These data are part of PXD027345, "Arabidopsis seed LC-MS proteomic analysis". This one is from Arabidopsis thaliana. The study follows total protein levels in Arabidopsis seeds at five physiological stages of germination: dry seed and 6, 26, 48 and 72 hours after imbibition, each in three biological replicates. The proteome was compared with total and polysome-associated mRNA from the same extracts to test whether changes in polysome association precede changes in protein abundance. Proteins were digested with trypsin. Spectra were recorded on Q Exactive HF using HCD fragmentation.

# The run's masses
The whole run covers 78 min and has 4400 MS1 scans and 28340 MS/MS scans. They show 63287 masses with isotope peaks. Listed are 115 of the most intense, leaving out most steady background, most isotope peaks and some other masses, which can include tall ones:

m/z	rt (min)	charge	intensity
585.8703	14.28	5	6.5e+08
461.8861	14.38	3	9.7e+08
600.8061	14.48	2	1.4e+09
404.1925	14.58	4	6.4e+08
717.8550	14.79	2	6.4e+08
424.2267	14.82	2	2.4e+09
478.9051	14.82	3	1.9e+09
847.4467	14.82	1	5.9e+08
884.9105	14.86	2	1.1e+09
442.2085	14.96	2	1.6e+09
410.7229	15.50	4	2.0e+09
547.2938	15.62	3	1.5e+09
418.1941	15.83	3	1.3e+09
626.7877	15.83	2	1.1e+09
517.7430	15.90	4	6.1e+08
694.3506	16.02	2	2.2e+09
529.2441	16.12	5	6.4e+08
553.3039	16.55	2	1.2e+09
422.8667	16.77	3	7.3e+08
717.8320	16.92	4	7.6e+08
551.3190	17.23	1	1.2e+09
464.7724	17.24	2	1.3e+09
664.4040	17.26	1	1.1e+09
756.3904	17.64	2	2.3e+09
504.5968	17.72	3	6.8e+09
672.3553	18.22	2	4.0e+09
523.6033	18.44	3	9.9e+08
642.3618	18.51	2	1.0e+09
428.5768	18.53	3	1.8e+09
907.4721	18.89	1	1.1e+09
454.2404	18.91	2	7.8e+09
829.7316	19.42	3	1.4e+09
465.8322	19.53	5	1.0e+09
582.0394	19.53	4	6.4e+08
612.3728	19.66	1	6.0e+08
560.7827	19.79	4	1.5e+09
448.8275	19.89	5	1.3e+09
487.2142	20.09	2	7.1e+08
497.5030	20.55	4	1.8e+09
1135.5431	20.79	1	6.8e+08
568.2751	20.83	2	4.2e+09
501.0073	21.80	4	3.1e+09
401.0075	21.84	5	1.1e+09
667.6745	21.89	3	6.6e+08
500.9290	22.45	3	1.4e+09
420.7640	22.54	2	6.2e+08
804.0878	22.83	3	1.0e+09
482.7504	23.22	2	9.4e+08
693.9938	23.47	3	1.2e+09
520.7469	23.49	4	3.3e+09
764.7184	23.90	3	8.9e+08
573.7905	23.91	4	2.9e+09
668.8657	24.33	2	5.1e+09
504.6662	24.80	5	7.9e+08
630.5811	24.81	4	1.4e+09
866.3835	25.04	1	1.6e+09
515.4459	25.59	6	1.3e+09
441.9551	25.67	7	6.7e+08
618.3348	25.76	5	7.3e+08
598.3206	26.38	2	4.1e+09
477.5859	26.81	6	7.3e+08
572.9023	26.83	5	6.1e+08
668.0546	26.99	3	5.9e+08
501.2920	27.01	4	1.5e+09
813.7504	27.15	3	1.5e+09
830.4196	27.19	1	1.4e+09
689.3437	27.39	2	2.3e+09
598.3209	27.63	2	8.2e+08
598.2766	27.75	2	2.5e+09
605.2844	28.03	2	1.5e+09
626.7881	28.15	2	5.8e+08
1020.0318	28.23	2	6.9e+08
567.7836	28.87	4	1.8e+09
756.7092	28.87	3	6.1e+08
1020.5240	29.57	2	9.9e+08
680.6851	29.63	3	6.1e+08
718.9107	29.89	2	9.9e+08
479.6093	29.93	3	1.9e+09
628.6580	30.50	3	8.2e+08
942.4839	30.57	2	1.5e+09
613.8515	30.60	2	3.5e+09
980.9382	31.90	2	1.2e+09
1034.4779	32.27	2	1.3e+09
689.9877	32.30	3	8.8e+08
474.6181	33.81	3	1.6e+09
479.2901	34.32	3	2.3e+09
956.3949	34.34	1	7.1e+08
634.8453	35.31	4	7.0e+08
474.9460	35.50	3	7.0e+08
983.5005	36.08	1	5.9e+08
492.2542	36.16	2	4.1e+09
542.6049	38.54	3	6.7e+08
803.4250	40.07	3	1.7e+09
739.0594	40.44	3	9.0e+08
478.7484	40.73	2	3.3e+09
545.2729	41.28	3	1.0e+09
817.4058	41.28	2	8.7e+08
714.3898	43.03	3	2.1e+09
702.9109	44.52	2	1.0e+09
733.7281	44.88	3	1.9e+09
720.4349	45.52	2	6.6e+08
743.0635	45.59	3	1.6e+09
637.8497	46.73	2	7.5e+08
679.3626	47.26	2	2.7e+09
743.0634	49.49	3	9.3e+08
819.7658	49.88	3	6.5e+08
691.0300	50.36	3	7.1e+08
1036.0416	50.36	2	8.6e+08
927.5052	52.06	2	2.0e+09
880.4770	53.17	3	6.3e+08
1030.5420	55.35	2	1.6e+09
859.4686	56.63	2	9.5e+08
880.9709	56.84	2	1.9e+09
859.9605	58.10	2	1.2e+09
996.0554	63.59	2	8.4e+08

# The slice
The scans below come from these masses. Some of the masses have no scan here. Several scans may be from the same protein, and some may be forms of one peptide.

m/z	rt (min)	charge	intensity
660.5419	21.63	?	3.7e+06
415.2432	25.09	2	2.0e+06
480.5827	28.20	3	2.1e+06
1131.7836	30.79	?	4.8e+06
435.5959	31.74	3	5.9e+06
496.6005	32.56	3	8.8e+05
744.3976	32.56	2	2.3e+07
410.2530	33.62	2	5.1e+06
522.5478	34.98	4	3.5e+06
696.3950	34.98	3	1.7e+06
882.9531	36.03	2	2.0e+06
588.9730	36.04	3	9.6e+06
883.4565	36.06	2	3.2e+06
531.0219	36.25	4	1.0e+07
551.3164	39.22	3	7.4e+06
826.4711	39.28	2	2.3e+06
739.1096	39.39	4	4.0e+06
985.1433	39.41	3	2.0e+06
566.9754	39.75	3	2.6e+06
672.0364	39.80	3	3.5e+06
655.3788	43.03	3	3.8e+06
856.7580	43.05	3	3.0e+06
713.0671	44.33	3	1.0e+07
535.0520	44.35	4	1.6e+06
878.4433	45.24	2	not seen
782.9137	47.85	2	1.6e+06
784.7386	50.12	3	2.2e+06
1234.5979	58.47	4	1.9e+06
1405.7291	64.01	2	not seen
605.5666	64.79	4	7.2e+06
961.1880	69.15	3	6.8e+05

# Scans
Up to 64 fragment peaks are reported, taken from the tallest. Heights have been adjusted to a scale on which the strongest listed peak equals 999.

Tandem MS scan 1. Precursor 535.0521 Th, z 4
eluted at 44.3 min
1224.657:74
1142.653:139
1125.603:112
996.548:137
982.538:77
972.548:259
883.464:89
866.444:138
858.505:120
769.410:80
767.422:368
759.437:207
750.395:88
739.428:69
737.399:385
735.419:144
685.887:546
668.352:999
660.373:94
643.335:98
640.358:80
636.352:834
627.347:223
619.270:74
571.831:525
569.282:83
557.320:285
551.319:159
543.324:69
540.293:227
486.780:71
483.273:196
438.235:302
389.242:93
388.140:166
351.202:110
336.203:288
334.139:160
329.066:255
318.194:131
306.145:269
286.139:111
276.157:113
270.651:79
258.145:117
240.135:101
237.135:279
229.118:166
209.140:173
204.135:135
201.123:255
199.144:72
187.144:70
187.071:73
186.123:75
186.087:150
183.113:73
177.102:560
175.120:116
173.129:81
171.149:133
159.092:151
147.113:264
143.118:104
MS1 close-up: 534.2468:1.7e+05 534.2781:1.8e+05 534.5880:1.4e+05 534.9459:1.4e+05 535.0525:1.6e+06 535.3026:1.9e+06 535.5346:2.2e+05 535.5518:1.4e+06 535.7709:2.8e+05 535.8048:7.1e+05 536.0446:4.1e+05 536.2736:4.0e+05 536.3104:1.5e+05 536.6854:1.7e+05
Proposed sequence: HVVFGQVVEGLNVVRDIEK, probability 99%
From: Peptidyl-prolyl cis-trans isomerase CYP19-1 (CYP19-1, Q38900)
Peak labels: 147.113 y1 | 171.149 int(VV-28) | 186.087 int(GQ) | 187.071 int(EG) | 199.144 int(VV) | 201.123 int(VE-28) | 209.140 a2 | 229.118 int(VE) | 237.135 b2 | 258.145 y2-18 | 270.651 b5^2+ | 276.157 y2 | 286.139 int(VEG) | 318.194 b3-18 | 336.203 b3 | 389.242 y3 | 483.273 b4 | 486.780 y8^2+ | 540.293 b5 | 543.324 y9^2+ | 571.831 y10^2+ | 627.347 y11-18^2+ | 636.352 y11^2+ | 640.358 a6 | 660.373 y5 | 668.352 b6 | 685.887 y12^2+ | 735.419 y13^2+ | 739.428 a7 | 750.395 b7-17 | 759.437 y6 | 767.422 b7 | 858.505 y7 | 972.548 y8 | 1142.653 y10

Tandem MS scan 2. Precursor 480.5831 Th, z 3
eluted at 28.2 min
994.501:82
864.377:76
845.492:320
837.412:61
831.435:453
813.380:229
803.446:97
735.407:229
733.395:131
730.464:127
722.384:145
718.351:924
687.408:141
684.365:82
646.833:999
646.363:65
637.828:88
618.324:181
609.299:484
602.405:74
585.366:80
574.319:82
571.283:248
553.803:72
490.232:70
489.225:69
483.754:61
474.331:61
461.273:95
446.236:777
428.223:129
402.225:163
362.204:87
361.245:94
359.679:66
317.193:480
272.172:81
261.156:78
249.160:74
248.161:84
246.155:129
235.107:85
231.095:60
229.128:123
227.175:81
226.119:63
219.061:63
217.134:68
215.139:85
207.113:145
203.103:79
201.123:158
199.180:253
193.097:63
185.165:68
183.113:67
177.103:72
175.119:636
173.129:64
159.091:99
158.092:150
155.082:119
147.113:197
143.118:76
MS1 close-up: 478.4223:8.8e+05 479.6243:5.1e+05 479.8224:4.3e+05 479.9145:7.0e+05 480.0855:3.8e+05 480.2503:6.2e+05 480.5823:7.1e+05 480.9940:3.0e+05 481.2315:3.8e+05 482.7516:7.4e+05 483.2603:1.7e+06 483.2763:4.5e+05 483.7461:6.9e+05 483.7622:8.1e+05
Proposed sequence: FGERLDLYEAAR, probability 99%
From: Aspartate carbamoyltransferase, chloroplastic (PYRB, P49077)
Peak labels: 158.092 y1-17 | 175.119 y1 | 177.103 a2 | 229.128 y2-17 | 246.155 y2 | 317.193 y3 | 359.679 b6^2+ | 428.223 y4-18 | 446.236 y4 | 553.803 y9^2+ | 609.299 y5 | 618.324 y10^2+ | 637.828 y11-18^2+ | 646.833 y11^2+ | 718.351 b6 | 722.384 y6 | 803.446 a7 | 831.435 b7 | 837.412 y7 | 994.501 b8

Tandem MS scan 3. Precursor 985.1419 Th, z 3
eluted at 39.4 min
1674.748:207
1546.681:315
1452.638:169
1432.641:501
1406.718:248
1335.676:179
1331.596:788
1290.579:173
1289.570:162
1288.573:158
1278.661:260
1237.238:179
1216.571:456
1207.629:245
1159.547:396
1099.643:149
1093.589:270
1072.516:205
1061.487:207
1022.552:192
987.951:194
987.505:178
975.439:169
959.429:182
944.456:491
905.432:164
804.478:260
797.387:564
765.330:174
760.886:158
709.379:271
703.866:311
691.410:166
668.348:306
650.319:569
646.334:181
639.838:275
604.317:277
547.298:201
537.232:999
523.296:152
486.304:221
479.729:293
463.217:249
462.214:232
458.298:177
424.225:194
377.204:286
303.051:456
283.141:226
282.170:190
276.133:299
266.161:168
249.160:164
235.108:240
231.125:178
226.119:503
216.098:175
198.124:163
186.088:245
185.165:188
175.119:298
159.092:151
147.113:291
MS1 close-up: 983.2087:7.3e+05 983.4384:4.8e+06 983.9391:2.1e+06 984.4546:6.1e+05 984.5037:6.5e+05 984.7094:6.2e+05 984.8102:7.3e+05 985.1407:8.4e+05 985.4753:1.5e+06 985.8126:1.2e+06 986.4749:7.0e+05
Proposed sequence: KHTGPGILSMANAGANTN(deam)GSQFFIC(cam)TEK with an M+1 precursor, probability 90%
From: Peptidyl-prolyl cis-trans isomerase CYP19-1 (CYP19-1, Q38900)
Peak labels: 147.113 y1 | 186.088 int(AN) | 216.098 int(NT) | 266.161 b2 | 276.133 int(QF) | 377.204 y3 | 424.225 b4 | 537.232 y4 | 547.298 b11^2+ | 604.317 b12^2+ | 639.838 b13^2+ | 650.319 y5 | 668.348 b14^2+ | 703.866 b15^2+ | 760.886 b16^2+ | 765.330 y13-17^2+ | 797.387 y6 | 804.478 b8 | 944.456 y7 | 1022.552 b10 | 1072.516 y8 | 1093.589 b11 | 1159.547 y9 | 1207.629 b12 | 1216.571 y10 | 1278.661 b13 | 1331.596 y11 | 1335.676 b14 | 1406.718 b15 | 1432.641 y12 | 1546.681 y13 | 1674.748 y15

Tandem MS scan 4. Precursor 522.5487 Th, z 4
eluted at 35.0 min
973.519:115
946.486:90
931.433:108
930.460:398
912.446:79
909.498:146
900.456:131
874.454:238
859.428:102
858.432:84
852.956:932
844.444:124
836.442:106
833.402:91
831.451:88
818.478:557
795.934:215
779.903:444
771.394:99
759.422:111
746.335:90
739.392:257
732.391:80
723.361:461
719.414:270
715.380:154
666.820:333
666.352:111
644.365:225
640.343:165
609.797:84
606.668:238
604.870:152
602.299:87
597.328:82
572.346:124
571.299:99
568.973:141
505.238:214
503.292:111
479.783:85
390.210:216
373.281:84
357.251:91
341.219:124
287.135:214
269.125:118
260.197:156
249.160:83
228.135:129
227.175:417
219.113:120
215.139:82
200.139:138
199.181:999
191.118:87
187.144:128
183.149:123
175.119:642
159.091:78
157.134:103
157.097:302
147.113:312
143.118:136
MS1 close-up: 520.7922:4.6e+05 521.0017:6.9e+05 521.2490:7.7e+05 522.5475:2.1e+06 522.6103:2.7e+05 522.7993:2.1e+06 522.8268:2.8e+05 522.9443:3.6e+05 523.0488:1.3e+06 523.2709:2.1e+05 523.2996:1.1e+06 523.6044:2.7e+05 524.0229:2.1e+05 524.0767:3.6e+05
Proposed sequence: GVLINIGRGPHVDEQELIK, probability 99%
From: Glyoxylate/hydroxypyruvate reductase A HPR2 (HPR2, Q9CA90)
Peak labels: 147.113 y1 | 157.097 b2 | 187.144 y3^2+ | 260.197 y2 | 341.219 int(LIN) | 373.281 y3 | 568.973 y15^3+ | 606.668 y16^3+ | 644.365 y17^3+ | 739.392 y13^2+ | 759.422 y6 | 795.934 y14^2+ | 844.444 y15-17^2+ | 852.956 y15^2+ | 874.454 y7 | 909.498 y16^2+ | 973.519 y8

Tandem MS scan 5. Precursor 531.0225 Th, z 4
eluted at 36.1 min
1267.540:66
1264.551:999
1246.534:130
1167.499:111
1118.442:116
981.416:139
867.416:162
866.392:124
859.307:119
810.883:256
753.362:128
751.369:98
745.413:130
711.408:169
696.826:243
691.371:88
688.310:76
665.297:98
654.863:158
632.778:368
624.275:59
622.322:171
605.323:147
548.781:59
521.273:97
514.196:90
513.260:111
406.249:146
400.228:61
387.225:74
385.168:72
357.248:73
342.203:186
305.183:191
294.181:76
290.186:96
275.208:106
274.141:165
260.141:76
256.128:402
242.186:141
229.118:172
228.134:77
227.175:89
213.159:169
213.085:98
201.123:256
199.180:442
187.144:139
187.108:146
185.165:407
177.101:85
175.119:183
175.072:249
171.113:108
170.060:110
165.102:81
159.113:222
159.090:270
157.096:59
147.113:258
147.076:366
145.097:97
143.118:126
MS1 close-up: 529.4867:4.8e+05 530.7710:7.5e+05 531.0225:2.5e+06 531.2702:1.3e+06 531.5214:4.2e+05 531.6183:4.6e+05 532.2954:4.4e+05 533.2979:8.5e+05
Proposed sequence: SSVLIDIKPWDDETDMKK with an M+1 precursor, probability 85% or SSVLLEVKPWDDETDMKK with an M+1 precursor, probability 10%
From: Elongation factor 1-delta 1 (At1g30230, P48006)
Peak labels (best match): 147.076 a2 | 147.113 y1 | 159.090 immonium W | 159.113 int(SV-28) | 175.072 b2 | 185.165 int(VL-28) | 187.108 int(SV) | 199.180 int(LI-28) | 201.123 int(ID-28) | 213.159 int(VL) | 227.175 int(LI) | 229.118 int(ID) | 242.186 int(IK) | 256.128 b3-18 | 260.141 int(MK) | 274.141 b3 | 275.208 y2 | 342.203 int(LID) | 387.225 b4 | 406.249 y3 | 514.196 int(PWDD) | 521.273 y4 | 622.322 y5 | 632.778 y10^2+ | 688.310 y11-17^2+ | 696.826 y11^2+ | 751.369 y6 | 753.362 y12^2+ | 810.883 y13^2+ | 866.392 y7 | 867.416 y14^2+ | 981.416 y8 | 1167.499 y9 | 1246.534 y10-18 | 1264.551 y10

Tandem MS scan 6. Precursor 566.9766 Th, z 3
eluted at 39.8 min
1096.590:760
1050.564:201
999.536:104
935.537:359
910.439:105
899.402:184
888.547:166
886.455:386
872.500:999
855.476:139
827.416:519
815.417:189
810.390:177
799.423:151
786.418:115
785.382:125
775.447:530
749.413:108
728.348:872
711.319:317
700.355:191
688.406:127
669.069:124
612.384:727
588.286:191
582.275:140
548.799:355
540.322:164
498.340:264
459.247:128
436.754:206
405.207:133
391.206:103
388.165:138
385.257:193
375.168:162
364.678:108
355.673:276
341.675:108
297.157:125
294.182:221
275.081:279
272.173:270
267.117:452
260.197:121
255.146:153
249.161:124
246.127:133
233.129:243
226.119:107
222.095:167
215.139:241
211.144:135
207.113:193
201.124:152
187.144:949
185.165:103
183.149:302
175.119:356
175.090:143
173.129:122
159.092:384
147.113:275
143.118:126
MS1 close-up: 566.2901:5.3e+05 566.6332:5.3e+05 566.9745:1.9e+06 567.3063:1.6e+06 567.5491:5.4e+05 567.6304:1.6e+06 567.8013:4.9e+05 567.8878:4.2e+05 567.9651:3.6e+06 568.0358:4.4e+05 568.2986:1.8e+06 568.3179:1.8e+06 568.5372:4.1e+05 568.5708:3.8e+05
Proposed sequence: QQRWEVPYNLLPR, probability 99%
From: Alpha-xylosidase 1 (XYL1, Q9S7Y7)
Peak labels: 159.092 immonium W | 175.119 y1 | 183.149 int(LP-28) | 211.144 int(LP) | 255.146 y2-17 | 272.173 y2 | 355.673 b5-18^2+ | 364.678 b5^2+ | 375.168 int(PYN) | 385.257 y3 | 405.207 b6-18^2+ | 436.754 y7^2+ | 498.340 y4 | 582.275 b4-17 | 612.384 y5 | 700.355 a5 | 711.319 b5-17 | 728.348 b5 | 775.447 y6 | 799.423 a6 | 810.390 b6-17 | 827.416 b6 | 855.476 y7-17 | 872.500 y7

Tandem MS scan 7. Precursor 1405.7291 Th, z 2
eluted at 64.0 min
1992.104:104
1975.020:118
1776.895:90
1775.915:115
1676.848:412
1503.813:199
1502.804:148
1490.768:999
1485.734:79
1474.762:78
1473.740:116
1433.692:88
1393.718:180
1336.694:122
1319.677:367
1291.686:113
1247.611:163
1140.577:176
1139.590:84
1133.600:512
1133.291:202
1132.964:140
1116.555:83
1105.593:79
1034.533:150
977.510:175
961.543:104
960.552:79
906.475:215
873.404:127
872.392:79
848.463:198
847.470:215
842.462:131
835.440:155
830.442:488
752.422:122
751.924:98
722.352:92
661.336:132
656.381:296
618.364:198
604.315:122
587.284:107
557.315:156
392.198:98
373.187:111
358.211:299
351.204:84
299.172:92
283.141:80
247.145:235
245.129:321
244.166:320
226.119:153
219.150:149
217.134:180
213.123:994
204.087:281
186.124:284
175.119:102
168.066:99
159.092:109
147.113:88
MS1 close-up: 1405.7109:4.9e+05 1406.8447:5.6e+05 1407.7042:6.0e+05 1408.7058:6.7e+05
Proposed sequence: YEGKPFLAQVWPGPVYFPDFLNPK with an M+1 precursor, probability 99%
From: Alpha-xylosidase 1 (XYL1, Q9S7Y7) (or a close relative)
Peak labels: 147.113 y1 | 159.092 immonium W | 186.124 int(GK) | 217.134 int(PF-28) | 244.166 y2 | 245.129 int(PF) | 299.172 int(AQV) | 351.204 int(PGPV) | 358.211 y3 | 587.284 int(PDFLN) | 604.315 int(PVYFP) | 618.364 y5 | 656.381 int(PFLAQV) | 661.336 int(PGPVYF) | 722.352 b6 | 830.442 y7 | 835.440 b7 | 906.475 b8 | 977.510 y8 | 1034.533 b9 | 1133.600 b10 | 1140.577 y9 | 1291.686 a11 | 1319.677 b11 | 1336.694 y11 | 1393.718 y12 | 1490.768 y13 | 1676.848 y14 | 1775.915 y15 | 1975.020 y17

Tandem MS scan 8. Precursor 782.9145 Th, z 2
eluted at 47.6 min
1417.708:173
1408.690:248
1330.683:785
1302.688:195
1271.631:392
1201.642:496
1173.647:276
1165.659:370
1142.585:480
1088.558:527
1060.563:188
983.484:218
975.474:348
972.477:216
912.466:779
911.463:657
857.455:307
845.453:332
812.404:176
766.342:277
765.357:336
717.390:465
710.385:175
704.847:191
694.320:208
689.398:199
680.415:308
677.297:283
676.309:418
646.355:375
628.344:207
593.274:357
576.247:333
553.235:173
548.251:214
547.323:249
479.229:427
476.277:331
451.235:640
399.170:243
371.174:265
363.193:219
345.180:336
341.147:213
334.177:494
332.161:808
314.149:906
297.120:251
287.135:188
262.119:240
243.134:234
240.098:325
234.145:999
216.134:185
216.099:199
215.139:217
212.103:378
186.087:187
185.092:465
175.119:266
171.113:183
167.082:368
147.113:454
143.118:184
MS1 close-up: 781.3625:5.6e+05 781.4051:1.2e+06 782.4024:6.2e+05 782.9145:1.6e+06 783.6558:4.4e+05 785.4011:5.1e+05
Proposed sequence: unassigned

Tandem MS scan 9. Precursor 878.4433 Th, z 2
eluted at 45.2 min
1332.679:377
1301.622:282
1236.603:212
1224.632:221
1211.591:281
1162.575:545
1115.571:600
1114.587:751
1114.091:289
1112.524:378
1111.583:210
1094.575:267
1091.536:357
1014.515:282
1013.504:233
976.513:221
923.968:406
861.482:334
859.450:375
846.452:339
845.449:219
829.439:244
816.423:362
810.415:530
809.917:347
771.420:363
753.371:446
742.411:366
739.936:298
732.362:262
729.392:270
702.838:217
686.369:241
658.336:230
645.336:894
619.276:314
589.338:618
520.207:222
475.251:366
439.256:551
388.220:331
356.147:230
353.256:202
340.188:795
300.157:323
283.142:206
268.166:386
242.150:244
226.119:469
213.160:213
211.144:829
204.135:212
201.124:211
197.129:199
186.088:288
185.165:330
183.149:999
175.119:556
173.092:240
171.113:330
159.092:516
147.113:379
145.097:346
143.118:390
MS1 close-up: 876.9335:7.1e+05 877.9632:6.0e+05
Proposed sequence: GLEMLVGKDFNMSWK with an M+1 precursor, probability 45% or something else, probability 55%
From: Alpha-xylosidase 1 (XYL1, Q9S7Y7), if the peptide is right
Peak labels: 143.118 a2 | 147.113 y1 | 159.092 immonium W | 171.113 b2 | 300.157 b3 | 702.838 b13-18^2+ | 1112.524 y9 | 1211.591 y10

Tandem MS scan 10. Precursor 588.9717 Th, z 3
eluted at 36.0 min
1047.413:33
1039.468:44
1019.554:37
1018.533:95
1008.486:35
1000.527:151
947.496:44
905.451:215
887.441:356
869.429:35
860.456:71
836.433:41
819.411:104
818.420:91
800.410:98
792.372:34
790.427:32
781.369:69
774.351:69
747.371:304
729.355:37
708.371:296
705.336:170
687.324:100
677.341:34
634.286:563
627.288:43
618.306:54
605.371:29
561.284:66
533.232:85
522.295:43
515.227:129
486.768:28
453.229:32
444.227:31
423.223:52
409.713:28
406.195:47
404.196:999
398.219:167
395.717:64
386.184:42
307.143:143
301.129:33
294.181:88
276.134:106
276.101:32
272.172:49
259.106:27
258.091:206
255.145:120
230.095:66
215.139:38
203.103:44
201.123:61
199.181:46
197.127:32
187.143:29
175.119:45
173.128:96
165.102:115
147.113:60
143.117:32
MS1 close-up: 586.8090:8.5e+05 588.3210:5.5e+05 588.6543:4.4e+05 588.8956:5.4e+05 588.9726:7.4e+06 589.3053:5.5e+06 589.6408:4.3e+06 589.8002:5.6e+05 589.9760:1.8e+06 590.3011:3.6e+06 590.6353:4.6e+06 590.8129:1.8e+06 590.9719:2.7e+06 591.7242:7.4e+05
Proposed sequence: IFHYGSISLITEPC(cam)K, probability 99%
From: Probable fructokinase-6, chloroplastic (At1g66430, Q9C524)
Peak labels: 147.113 y1 | 173.128 int(SI-28) | 187.143 int(IT-28) | 197.127 int(IT-18) | 201.123 int(SI) | 215.139 int(IT) | 230.095 int(PC(cam)-28) | 258.091 int(PC(cam)) | 301.129 int(HY) | 307.143 y2 | 386.184 y3-18 | 398.219 b3 | 404.196 y3 | 409.713 b7^2+ | 444.227 b8-18^2+ | 453.229 b8^2+ | 515.227 y4-18 | 561.284 b4 | 618.306 b5 | 634.286 y5 | 677.341 a6 | 687.324 b6-18 | 705.336 b6 | 729.355 y6-18 | 747.371 y6 | 790.427 a7 | 800.410 b7-18 | 818.420 b7 | 860.456 y7 | 887.441 b8-18 | 905.451 b8 | 1000.527 b9-18 | 1018.533 b9

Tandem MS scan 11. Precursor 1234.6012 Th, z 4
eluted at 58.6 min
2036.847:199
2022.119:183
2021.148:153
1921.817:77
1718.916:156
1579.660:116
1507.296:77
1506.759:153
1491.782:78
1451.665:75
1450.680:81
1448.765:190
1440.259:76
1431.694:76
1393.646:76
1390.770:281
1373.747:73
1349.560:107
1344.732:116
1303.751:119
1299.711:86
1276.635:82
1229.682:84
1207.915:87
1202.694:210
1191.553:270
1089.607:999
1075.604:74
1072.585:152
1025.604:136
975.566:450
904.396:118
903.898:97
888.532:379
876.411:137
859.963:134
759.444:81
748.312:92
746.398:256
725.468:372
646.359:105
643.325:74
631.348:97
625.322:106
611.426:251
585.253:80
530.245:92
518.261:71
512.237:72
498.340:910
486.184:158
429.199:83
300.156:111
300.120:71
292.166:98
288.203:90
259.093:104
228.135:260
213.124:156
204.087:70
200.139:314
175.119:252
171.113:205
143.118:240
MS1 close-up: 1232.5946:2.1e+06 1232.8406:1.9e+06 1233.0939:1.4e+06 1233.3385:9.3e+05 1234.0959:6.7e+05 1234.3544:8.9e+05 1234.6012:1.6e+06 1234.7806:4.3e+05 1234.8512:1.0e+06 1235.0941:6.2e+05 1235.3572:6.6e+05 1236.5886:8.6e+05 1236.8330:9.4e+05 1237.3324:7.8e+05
Proposed sequence: not identified

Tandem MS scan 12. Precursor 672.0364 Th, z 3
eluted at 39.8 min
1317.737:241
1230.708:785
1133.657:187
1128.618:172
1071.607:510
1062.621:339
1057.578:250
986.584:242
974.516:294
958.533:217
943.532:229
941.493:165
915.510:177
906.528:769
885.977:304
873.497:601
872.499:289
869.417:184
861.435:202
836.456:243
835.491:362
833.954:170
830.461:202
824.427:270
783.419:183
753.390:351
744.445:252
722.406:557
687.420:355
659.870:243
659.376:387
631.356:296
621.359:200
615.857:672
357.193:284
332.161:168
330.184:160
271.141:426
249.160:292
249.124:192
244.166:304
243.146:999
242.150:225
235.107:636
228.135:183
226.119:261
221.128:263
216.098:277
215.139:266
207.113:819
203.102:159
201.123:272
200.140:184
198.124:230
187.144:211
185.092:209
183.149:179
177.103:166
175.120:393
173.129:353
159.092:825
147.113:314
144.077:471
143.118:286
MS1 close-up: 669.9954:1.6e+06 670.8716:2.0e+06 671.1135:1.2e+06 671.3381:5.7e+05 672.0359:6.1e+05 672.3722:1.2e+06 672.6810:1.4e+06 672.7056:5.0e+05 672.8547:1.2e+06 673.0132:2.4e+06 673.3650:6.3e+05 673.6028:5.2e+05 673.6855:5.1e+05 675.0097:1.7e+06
Proposed sequence: FSITTFSPAGVAITSTGTKK, probability 99%
From: Mitochondrial outer membrane protein porin 1 (VDAC1, Q9SRH5)
Peak labels: 147.113 y1 | 207.113 a2 | 226.119 int(PAG) | 228.135 int(AGV) | 235.107 b2 | 330.184 b3-18 | 332.161 int(FSP) | 615.857 y13^2+ | 621.359 y6 | 659.376 y14^2+ | 722.406 y7 | 833.954 y17^2+ | 835.491 y8 | 906.528 y9 | 1062.621 y11 | 1133.657 y12 | 1230.708 y13 | 1317.737 y14

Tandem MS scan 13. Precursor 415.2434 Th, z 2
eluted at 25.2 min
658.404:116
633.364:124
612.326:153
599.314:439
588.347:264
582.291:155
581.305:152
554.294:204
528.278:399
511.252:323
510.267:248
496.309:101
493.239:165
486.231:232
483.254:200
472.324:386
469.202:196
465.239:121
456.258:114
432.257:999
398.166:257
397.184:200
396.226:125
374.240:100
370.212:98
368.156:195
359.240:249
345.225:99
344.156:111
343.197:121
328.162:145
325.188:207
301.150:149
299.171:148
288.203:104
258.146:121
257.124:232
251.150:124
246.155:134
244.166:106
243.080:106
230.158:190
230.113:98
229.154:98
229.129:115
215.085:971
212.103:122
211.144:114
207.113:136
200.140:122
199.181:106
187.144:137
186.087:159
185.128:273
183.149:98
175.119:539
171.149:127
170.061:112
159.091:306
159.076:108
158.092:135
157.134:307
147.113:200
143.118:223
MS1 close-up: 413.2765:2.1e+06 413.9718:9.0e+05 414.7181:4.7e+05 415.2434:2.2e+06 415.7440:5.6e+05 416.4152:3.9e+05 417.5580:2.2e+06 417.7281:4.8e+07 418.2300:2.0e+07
Proposed sequence: NGWIAIR, probability 90%
From: Laccase-15 (TT10, Q84J37)
Peak labels: 158.092 y1-17 | 159.091 immonium W | 175.119 y1 | 288.203 y2 | 359.240 y3 | 472.324 y4 | 658.404 y5

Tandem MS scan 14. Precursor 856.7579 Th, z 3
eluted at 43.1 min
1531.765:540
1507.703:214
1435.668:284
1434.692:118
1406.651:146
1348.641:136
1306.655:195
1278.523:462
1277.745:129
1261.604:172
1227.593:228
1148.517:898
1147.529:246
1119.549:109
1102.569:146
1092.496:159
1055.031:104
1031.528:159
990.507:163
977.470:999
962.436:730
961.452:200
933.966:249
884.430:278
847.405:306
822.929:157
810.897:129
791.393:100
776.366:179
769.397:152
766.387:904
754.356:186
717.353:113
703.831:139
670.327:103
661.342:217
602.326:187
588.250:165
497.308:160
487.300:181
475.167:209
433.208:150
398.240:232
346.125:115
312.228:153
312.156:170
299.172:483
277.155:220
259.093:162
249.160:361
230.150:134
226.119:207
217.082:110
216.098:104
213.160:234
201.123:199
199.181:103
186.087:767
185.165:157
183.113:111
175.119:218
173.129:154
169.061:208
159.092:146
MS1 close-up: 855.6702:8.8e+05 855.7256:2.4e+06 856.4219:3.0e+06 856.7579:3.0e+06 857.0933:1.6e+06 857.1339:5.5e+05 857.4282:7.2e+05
Proposed sequence: ISEEEIVFLTKGEDPYDDNVVR with an M+1 precursor, probability 99%
From: Probable fructokinase-6, chloroplastic (At1g66430, Q9C524)
Peak labels: 173.129 a2 | 175.119 y1 | 183.113 b2-18 | 201.123 b2 | 312.156 b3-18 | 346.125 int(SEE) | 475.167 int(SEEE) | 487.300 y4 | 588.250 b5 | 602.326 y5 | 703.831 y12^2+ | 717.353 y6 | 754.356 y13^2+ | 810.897 y14^2+ | 884.430 y15^2+ | 933.966 y16^2+ | 977.470 y8 | 990.507 y17^2+ | 1055.031 y18^2+ | 1092.496 y9 | 1119.549 y19^2+ | 1227.593 y21^2+ | 1406.651 y12 | 1507.703 y13

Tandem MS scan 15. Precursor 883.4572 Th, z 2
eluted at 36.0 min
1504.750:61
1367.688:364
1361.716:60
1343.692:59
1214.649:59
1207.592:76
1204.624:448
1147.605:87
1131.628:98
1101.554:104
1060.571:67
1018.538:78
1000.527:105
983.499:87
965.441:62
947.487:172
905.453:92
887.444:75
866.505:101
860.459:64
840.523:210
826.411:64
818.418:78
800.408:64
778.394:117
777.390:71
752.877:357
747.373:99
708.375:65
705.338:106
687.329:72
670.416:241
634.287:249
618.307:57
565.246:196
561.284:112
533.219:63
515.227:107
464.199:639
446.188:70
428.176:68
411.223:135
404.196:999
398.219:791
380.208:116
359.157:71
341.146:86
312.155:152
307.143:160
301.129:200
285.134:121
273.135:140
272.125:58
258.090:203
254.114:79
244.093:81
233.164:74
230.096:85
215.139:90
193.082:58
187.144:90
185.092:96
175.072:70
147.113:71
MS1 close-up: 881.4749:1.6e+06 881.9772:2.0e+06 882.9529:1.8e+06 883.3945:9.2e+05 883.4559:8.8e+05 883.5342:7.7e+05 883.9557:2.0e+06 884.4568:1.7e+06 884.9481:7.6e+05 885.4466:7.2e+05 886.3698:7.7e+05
Proposed sequence: IFHYGSISLITEPC(cam)K with an M+1 precursor, probability 99%
From: Probable fructokinase-6, chloroplastic (At1g66430, Q9C524)
Peak labels: 147.113 y1 | 187.144 int(IT-28) | 215.139 int(IT) | 230.096 int(PC(cam)-28) | 233.164 a2 | 258.090 int(PC(cam)) | 273.135 int(HY-28) | 285.134 int(FH) | 301.129 int(HY) | 307.143 y2 | 380.208 b3-18 | 398.219 b3 | 404.196 y3 | 515.227 y4-18 | 561.284 b4 | 618.307 b5 | 634.287 y5 | 687.329 b6-18 | 705.338 b6 | 747.373 y6 | 752.877 y13^2+ | 800.408 b7-18 | 818.418 b7 | 826.411 y14^2+ | 860.459 y7 | 887.444 b8-18 | 905.453 b8 | 947.487 y8 | 1000.527 b9-18 | 1018.538 b9 | 1060.571 y9 | 1131.628 b10 | 1147.605 y10 | 1204.624 y11 | 1214.649 b11-18 | 1343.692 b12-18 | 1361.716 b12 | 1367.688 y12 | 1504.750 y13

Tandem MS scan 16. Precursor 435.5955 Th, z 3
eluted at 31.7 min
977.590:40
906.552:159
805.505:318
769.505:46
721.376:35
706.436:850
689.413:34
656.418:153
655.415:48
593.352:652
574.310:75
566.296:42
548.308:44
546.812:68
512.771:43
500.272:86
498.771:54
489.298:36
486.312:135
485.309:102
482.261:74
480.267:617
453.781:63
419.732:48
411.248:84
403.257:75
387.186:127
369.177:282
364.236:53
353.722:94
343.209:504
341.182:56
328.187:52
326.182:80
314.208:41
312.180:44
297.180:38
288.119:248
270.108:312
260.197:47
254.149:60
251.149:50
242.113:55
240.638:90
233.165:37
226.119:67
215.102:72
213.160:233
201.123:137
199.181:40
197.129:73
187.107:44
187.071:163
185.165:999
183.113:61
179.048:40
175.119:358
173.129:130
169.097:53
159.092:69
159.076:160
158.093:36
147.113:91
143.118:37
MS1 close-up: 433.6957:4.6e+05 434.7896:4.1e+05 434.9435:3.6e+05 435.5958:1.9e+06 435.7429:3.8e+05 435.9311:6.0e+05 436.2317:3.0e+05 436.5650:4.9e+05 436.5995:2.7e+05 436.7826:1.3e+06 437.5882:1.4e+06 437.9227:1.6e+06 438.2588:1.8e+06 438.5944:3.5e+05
Proposed sequence: LVDATVLLHPAR, probability 99%
From: Dienelactone hydrolase domain-containing protein (AXX17_At3g25100, A0A178VJ10)
Peak labels: 158.093 y1-17 | 159.076 int(DA-28) | 169.097 int(PA) | 173.129 int(TV-28) | 175.119 y1 | 183.113 int(TV-18) | 185.165 a2 | 187.071 int(DA) | 187.107 int(VD-28) | 201.123 int(TV) | 213.160 b2 | 215.102 int(VD) | 240.638 y4^2+ | 251.149 int(LH) | 270.108 int(DAT-18) | 288.119 int(DAT) | 297.180 y5^2+ | 314.208 int(TVL) | 326.182 y3-17 | 328.187 b3 | 343.209 y3 | 353.722 y6^2+ | 364.236 int(LLH) | 387.186 int(VDAT) | 403.257 y7^2+ | 453.781 y8^2+ | 480.267 y4 | 482.261 b5-18 | 489.298 y9^2+ | 500.272 b5 | 546.812 y10^2+ | 593.352 y5 | 689.413 y6-17 | 706.436 y6 | 805.505 y7 | 906.552 y8 | 977.590 y9

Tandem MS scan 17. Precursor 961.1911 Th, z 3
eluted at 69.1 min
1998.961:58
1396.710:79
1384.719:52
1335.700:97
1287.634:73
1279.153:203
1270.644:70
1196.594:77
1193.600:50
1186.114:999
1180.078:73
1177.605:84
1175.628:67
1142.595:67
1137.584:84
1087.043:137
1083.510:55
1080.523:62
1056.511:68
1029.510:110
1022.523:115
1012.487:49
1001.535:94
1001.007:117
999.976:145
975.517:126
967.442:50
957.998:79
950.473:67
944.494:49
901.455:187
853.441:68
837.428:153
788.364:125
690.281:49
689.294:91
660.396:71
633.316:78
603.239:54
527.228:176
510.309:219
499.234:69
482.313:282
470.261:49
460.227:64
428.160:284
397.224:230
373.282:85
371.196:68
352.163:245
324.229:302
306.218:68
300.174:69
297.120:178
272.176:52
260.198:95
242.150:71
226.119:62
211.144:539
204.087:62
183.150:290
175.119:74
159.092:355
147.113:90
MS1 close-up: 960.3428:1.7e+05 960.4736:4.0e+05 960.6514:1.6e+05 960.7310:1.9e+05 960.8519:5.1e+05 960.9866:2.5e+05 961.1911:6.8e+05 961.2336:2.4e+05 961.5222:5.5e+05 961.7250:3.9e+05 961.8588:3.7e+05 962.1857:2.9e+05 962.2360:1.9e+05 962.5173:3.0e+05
Proposed sequence: LPLWPSADNAREEILSIWETADIIK with an M+1 precursor, probability 90%
From: Probable fructokinase-6, chloroplastic (At1g66430, Q9C524)
Peak labels: 147.113 y1 | 159.092 immonium W | 183.150 a2 | 211.144 b2 | 260.198 y2 | 306.218 b3-18 | 324.229 b3 | 373.282 y3 | 397.224 int(PLW) | 482.313 a4 | 510.309 b4 | 660.396 y6 | 975.517 y8 | 1137.584 y20^2+ | 1175.628 y10 | 1177.605 y21-17^2+ | 1186.114 y21^2+ | 1270.644 y22-17^2+ | 1279.153 y22^2+ | 1335.700 y23^2+

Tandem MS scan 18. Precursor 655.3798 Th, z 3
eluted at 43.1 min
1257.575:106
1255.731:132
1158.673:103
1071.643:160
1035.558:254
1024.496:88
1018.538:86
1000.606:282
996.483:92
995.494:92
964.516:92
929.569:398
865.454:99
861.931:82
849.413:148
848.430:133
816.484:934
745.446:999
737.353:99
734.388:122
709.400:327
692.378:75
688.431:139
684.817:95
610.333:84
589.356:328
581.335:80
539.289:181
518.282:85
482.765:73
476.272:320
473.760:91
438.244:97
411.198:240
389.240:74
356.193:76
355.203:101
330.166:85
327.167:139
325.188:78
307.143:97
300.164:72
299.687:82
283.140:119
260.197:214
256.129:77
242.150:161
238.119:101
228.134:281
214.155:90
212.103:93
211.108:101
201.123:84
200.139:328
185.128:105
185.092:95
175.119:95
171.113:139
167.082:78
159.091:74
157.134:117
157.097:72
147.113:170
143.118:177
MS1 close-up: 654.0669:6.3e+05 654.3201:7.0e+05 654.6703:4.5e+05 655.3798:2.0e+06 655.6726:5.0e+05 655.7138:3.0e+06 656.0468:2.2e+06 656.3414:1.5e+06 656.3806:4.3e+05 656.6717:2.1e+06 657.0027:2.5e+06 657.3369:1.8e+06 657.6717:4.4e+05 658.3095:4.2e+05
Proposed sequence: VAKPANQPSAALAGVLSELK, probability 99%
From: ASCH domain-containing protein (At3g03320, A0A654F3P9)
Peak labels: 143.118 a2 | 147.113 y1 | 157.097 int(GV) | 157.134 int(AL-28) | 167.082 int(PS-18) | 171.113 b2 | 185.092 int(PS) | 185.128 int(AL) | 200.139 int(AK) | 201.123 int(LS) | 228.134 int(AGV) | 238.119 int(PSA-18) | 242.150 int(LAG) | 256.129 int(PSA) | 260.197 y2 | 283.140 int(PAN) | 327.167 int(PSAA) | 330.166 int(LSE) | 355.203 b7^2+ | 389.240 y3 | 411.198 int(PANQ) | 438.244 b9-18^2+ | 473.760 b10-18^2+ | 476.272 y4 | 482.765 b10^2+ | 518.282 b11^2+ | 589.356 y5 | 688.431 y6 | 692.378 b7-17 | 709.400 b7 | 745.446 y7 | 816.484 y8 | 929.569 y9 | 964.516 b10 | 1000.606 y10 | 1018.538 b11-17 | 1035.558 b11 | 1071.643 y11 | 1158.673 y12 | 1255.731 y13

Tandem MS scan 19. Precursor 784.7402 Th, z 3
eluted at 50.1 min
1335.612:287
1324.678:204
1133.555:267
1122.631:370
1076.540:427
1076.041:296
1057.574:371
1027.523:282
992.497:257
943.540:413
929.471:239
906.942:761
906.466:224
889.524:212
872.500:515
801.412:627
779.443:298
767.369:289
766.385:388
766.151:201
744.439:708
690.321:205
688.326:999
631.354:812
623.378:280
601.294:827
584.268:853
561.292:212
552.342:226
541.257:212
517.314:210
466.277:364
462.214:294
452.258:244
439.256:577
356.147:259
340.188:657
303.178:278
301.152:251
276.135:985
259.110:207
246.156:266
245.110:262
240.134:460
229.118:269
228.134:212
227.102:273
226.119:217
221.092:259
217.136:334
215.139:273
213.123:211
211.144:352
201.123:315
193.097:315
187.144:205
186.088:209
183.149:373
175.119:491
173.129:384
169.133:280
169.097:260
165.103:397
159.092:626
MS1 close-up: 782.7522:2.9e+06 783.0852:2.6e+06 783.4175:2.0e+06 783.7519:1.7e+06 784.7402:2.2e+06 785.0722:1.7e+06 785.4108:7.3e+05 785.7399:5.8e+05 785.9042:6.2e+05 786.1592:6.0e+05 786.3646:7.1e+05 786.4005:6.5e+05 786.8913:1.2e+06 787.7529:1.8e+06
Proposed sequence: no peptide assigned

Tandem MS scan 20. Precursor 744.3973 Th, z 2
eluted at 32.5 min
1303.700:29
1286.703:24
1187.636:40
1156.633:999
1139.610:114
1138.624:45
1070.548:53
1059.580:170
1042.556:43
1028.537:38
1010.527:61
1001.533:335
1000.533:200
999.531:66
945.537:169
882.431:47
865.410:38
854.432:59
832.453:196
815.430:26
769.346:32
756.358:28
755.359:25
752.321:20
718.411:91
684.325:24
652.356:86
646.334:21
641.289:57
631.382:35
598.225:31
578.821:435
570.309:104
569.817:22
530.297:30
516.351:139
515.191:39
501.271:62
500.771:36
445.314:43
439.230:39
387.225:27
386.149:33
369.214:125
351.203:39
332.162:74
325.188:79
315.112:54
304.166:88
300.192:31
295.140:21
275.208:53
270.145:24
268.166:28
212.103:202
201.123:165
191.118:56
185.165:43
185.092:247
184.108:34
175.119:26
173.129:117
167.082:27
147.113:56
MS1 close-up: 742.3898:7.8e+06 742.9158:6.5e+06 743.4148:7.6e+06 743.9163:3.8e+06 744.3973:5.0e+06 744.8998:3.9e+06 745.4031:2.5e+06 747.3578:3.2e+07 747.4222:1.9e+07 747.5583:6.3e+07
Proposed sequence: (ac)-AAFPNLNSDAGLKK, probability 99%
From: Elongation factor 1-delta 1 (At1g30230, P48006)
Peak labels: 147.113 y1 | 167.082 b2-18 | 184.108 int(PN-28) | 185.092 b2 | 212.103 int(PN) | 275.208 y2 | 304.166 a3 | 325.188 int(PNL) | 332.162 b3 | 439.230 int(PNLN) | 445.314 y4 | 516.351 y5 | 530.297 y10^2+ | 569.817 y11-18^2+ | 570.309 y11-17^2+ | 578.821 y11^2+ | 631.382 y6 | 641.289 int(PNLNSD) | 652.356 y12^2+ | 718.411 y7 | 815.430 y8-17 | 832.453 y8 | 945.537 y9 | 1042.556 y10-17 | 1059.580 y10 | 1138.624 y11-18 | 1139.610 y11-17 | 1156.633 y11 | 1303.700 y12

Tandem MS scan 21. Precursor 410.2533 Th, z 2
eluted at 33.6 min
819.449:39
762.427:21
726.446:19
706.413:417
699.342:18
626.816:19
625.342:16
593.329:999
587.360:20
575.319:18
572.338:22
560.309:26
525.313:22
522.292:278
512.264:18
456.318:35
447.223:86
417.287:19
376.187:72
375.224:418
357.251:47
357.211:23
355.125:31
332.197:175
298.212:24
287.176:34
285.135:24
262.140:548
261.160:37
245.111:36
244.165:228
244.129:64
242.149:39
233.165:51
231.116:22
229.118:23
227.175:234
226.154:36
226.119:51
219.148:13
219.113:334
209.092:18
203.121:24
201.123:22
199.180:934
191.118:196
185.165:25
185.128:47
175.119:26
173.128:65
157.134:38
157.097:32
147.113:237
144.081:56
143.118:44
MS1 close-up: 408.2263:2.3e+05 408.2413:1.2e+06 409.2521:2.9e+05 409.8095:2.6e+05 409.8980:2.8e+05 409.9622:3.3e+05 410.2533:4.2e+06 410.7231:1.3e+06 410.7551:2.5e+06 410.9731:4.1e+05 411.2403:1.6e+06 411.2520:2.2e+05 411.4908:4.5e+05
Proposed sequence: LLAFLDK, probability 99%
From: Alpha-xylosidase 1 (XYL1, Q9S7Y7)
Peak labels: 147.113 y1 | 157.134 int(LA-28) | 185.128 int(LA) | 191.118 int(AF-28) | 199.180 a2 | 201.123 int(LD-28) | 219.113 int(AF) | 227.175 b2 | 229.118 int(LD) | 233.165 int(FL-28) | 244.129 y2-18 | 245.111 y2-17 | 261.160 int(FL) | 262.140 y2 | 298.212 b3 | 332.197 int(LAF) | 357.211 y3-18 | 375.224 y3 | 376.187 int(FLD) | 447.223 int(AFLD) | 522.292 y4 | 575.319 y5-18 | 593.329 y5 | 706.413 y6

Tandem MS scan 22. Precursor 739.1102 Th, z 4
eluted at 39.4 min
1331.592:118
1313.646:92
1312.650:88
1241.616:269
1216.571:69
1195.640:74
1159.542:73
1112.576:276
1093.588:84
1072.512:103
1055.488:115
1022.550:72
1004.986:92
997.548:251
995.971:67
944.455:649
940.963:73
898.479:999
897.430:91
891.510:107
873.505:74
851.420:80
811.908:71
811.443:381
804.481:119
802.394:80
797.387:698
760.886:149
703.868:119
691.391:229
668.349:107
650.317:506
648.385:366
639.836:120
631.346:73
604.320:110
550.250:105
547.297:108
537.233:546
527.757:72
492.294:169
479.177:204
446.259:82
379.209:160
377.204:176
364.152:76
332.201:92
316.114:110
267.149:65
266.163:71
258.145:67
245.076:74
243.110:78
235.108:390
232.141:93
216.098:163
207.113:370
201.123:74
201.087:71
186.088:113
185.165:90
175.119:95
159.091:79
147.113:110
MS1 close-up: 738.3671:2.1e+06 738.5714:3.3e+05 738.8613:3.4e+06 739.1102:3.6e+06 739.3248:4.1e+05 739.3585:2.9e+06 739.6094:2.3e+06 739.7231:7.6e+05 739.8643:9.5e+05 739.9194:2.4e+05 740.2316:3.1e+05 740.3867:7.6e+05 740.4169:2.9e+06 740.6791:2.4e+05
Proposed sequence: KHTGPGILSMANAGANTN(deam)GSQFFIC(cam)TEK with an M+1 precursor, probability 90%
From: Peptidyl-prolyl cis-trans isomerase CYP19-1 (CYP19-1, Q38900)
Peak labels: 147.113 y1 | 186.088 int(AN) | 201.123 int(LS) | 216.098 int(NT) | 243.110 int(NAG) | 258.145 y2-18 | 266.163 b2 | 377.204 y3 | 446.259 b9^2+ | 527.757 y8-18^2+ | 537.233 y4 | 547.297 b11^2+ | 604.320 b12^2+ | 639.836 b13^2+ | 650.317 y5 | 668.349 b14^2+ | 691.391 b7 | 703.868 b15^2+ | 760.886 b16^2+ | 797.387 y6 | 804.481 b8 | 873.505 b9-18 | 891.510 b9 | 897.430 b19^2+ | 940.963 b20^2+ | 944.455 y7 | 995.971 b21-18^2+ | 1004.986 b21^2+ | 1022.550 b10 | 1055.488 y8-17 | 1072.512 y8 | 1093.588 b11 | 1159.542 y9 | 1216.571 y10 | 1331.592 y11

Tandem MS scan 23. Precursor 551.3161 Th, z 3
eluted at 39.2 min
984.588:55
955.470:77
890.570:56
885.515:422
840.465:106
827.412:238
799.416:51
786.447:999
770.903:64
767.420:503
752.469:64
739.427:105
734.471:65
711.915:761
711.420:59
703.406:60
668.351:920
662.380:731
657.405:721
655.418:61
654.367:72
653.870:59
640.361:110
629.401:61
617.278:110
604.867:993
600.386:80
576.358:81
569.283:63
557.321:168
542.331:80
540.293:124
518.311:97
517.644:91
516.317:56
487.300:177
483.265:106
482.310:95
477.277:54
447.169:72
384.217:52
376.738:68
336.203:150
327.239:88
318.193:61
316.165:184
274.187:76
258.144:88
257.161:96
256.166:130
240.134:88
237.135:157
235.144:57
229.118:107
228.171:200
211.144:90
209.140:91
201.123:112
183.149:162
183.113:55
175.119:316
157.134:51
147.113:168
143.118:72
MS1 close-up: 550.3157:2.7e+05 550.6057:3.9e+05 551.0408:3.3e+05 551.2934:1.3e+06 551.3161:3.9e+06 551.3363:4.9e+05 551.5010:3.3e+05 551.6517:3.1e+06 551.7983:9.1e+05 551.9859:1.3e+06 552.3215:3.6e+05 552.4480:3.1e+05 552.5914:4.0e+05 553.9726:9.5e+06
Against scan 1, this peptide measures about 485.25 Da lighter. The peaks in common include that scan's b2, b3, b5, b6 and b7. Shifted by that mass: scan 1's y5 to 175.119 (y1 here), y6 to 274.187 (y2 here), y8 to 487.300 (y4 here), y10 to 657.405 (y6 here).
Proposed sequence: HVVFGQVVEGLNVVR, probability 99%
From: Peptidyl-prolyl cis-trans isomerase CYP19-1 (CYP19-1, Q38900)
Peak labels: 175.119 y1 | 201.123 int(VE-28) | 209.140 a2 | 229.118 int(VE) | 237.135 b2 | 257.161 y2-17 | 274.187 y2 | 318.193 b3-18 | 336.203 b3 | 384.217 b7^2+ | 487.300 y4 | 540.293 b5 | 600.386 y5 | 640.361 a6 | 657.405 y6 | 668.351 b6 | 739.427 a7 | 767.420 b7 | 786.447 y7 | 885.515 y8 | 984.588 y9

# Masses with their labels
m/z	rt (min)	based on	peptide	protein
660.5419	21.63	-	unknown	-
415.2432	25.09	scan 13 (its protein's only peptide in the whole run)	NGWIAIR	TT10 (rests on one peptide)
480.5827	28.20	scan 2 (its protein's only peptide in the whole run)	FGERLDLYEAAR	PYRB (rests on one peptide)
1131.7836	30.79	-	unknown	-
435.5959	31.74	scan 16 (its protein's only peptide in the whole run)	LVDATVLLHPAR	Dienelactone hydrolase domain-containing protein (A0A178VJ10) (rests on one peptide)
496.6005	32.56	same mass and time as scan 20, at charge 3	(ac)-AAFPNLNSDAGLKK	At1g30230
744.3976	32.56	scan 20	(ac)-AAFPNLNSDAGLKK	At1g30230
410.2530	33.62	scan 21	LLAFLDK	XYL1
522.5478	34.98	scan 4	GVLINIGRGPHVDEQELIK	HPR2
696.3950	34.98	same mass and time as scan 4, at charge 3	GVLINIGRGPHVDEQELIK	HPR2
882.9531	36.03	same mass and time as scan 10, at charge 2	IFHYGSISLITEPC(cam)K	At1g66430
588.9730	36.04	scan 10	IFHYGSISLITEPC(cam)K	At1g66430
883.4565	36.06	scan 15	IFHYGSISLITEPC(cam)K with an M+1 precursor	At1g66430
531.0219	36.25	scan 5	SSVLIDIKPWDDETDMKK with an M+1 precursor	At1g30230
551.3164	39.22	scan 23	HVVFGQVVEGLNVVR	CYP19-1
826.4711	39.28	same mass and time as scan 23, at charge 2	HVVFGQVVEGLNVVR	CYP19-1
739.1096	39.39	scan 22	KHTGPGILSMANAGANTN(deam)GSQFFIC(cam)TEK with an M+1 precursor	CYP19-1
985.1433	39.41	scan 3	KHTGPGILSMANAGANTN(deam)GSQFFIC(cam)TEK with an M+1 precursor	CYP19-1
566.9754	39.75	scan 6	QQRWEVPYNLLPR	XYL1
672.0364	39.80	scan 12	FSITTFSPAGVAITSTGTKK	VDAC1
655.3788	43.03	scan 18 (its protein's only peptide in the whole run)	VAKPANQPSAALAGVLSELK	ASCH domain-containing protein (A0A654F3P9) (rests on one peptide)
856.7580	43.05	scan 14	ISEEEIVFLTKGEDPYDDNVVR with an M+1 precursor	At1g66430
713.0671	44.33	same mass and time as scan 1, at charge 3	HVVFGQVVEGLNVVRDIEK	CYP19-1
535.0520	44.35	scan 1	HVVFGQVVEGLNVVRDIEK	CYP19-1
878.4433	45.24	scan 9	GLEMLVGKDFNMSWK with an M+1 precursor (only a guess)	XYL1, if the peptide is right
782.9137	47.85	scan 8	unknown	-
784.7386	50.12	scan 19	unknown	-
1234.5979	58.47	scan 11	unknown	-
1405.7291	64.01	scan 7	YEGKPFLAQVWPGPVYFPDFLNPK with an M+1 precursor	XYL1 (or a close relative)
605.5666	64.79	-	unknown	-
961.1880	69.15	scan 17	LPLWPSADNAREEILSIWETADIIK with an M+1 precursor	At1g66430

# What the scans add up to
- Scans 1, 3, 22 and 23: 3 peptides of Peptidyl-prolyl cis-trans isomerase CYP19-1 (CYP19-1, Q38900). These scans cover residues 99-126 and 134-152 of its 173 residues.
- Scans 5 and 20: 2 peptides of Elongation factor 1-delta 1 (At1g30230, P48006). These scans cover residues 2-15 and 143-160 of its 231 residues.
- Scans 6, 7 and 21: 3 peptides of Alpha-xylosidase 1 (XYL1, Q9S7Y7). These scans cover residues 89-101, 350-356 and 393-416 of its 915 residues. 1 of the peptides could also come from a close relative. Scan 9 may belong here too.
- Scans 10, 14, 15 and 17: 3 peptides of Probable fructokinase-6, chloroplastic (At1g66430, Q9C524). These scans cover residues 192-206 and 231-277 of its 384 residues.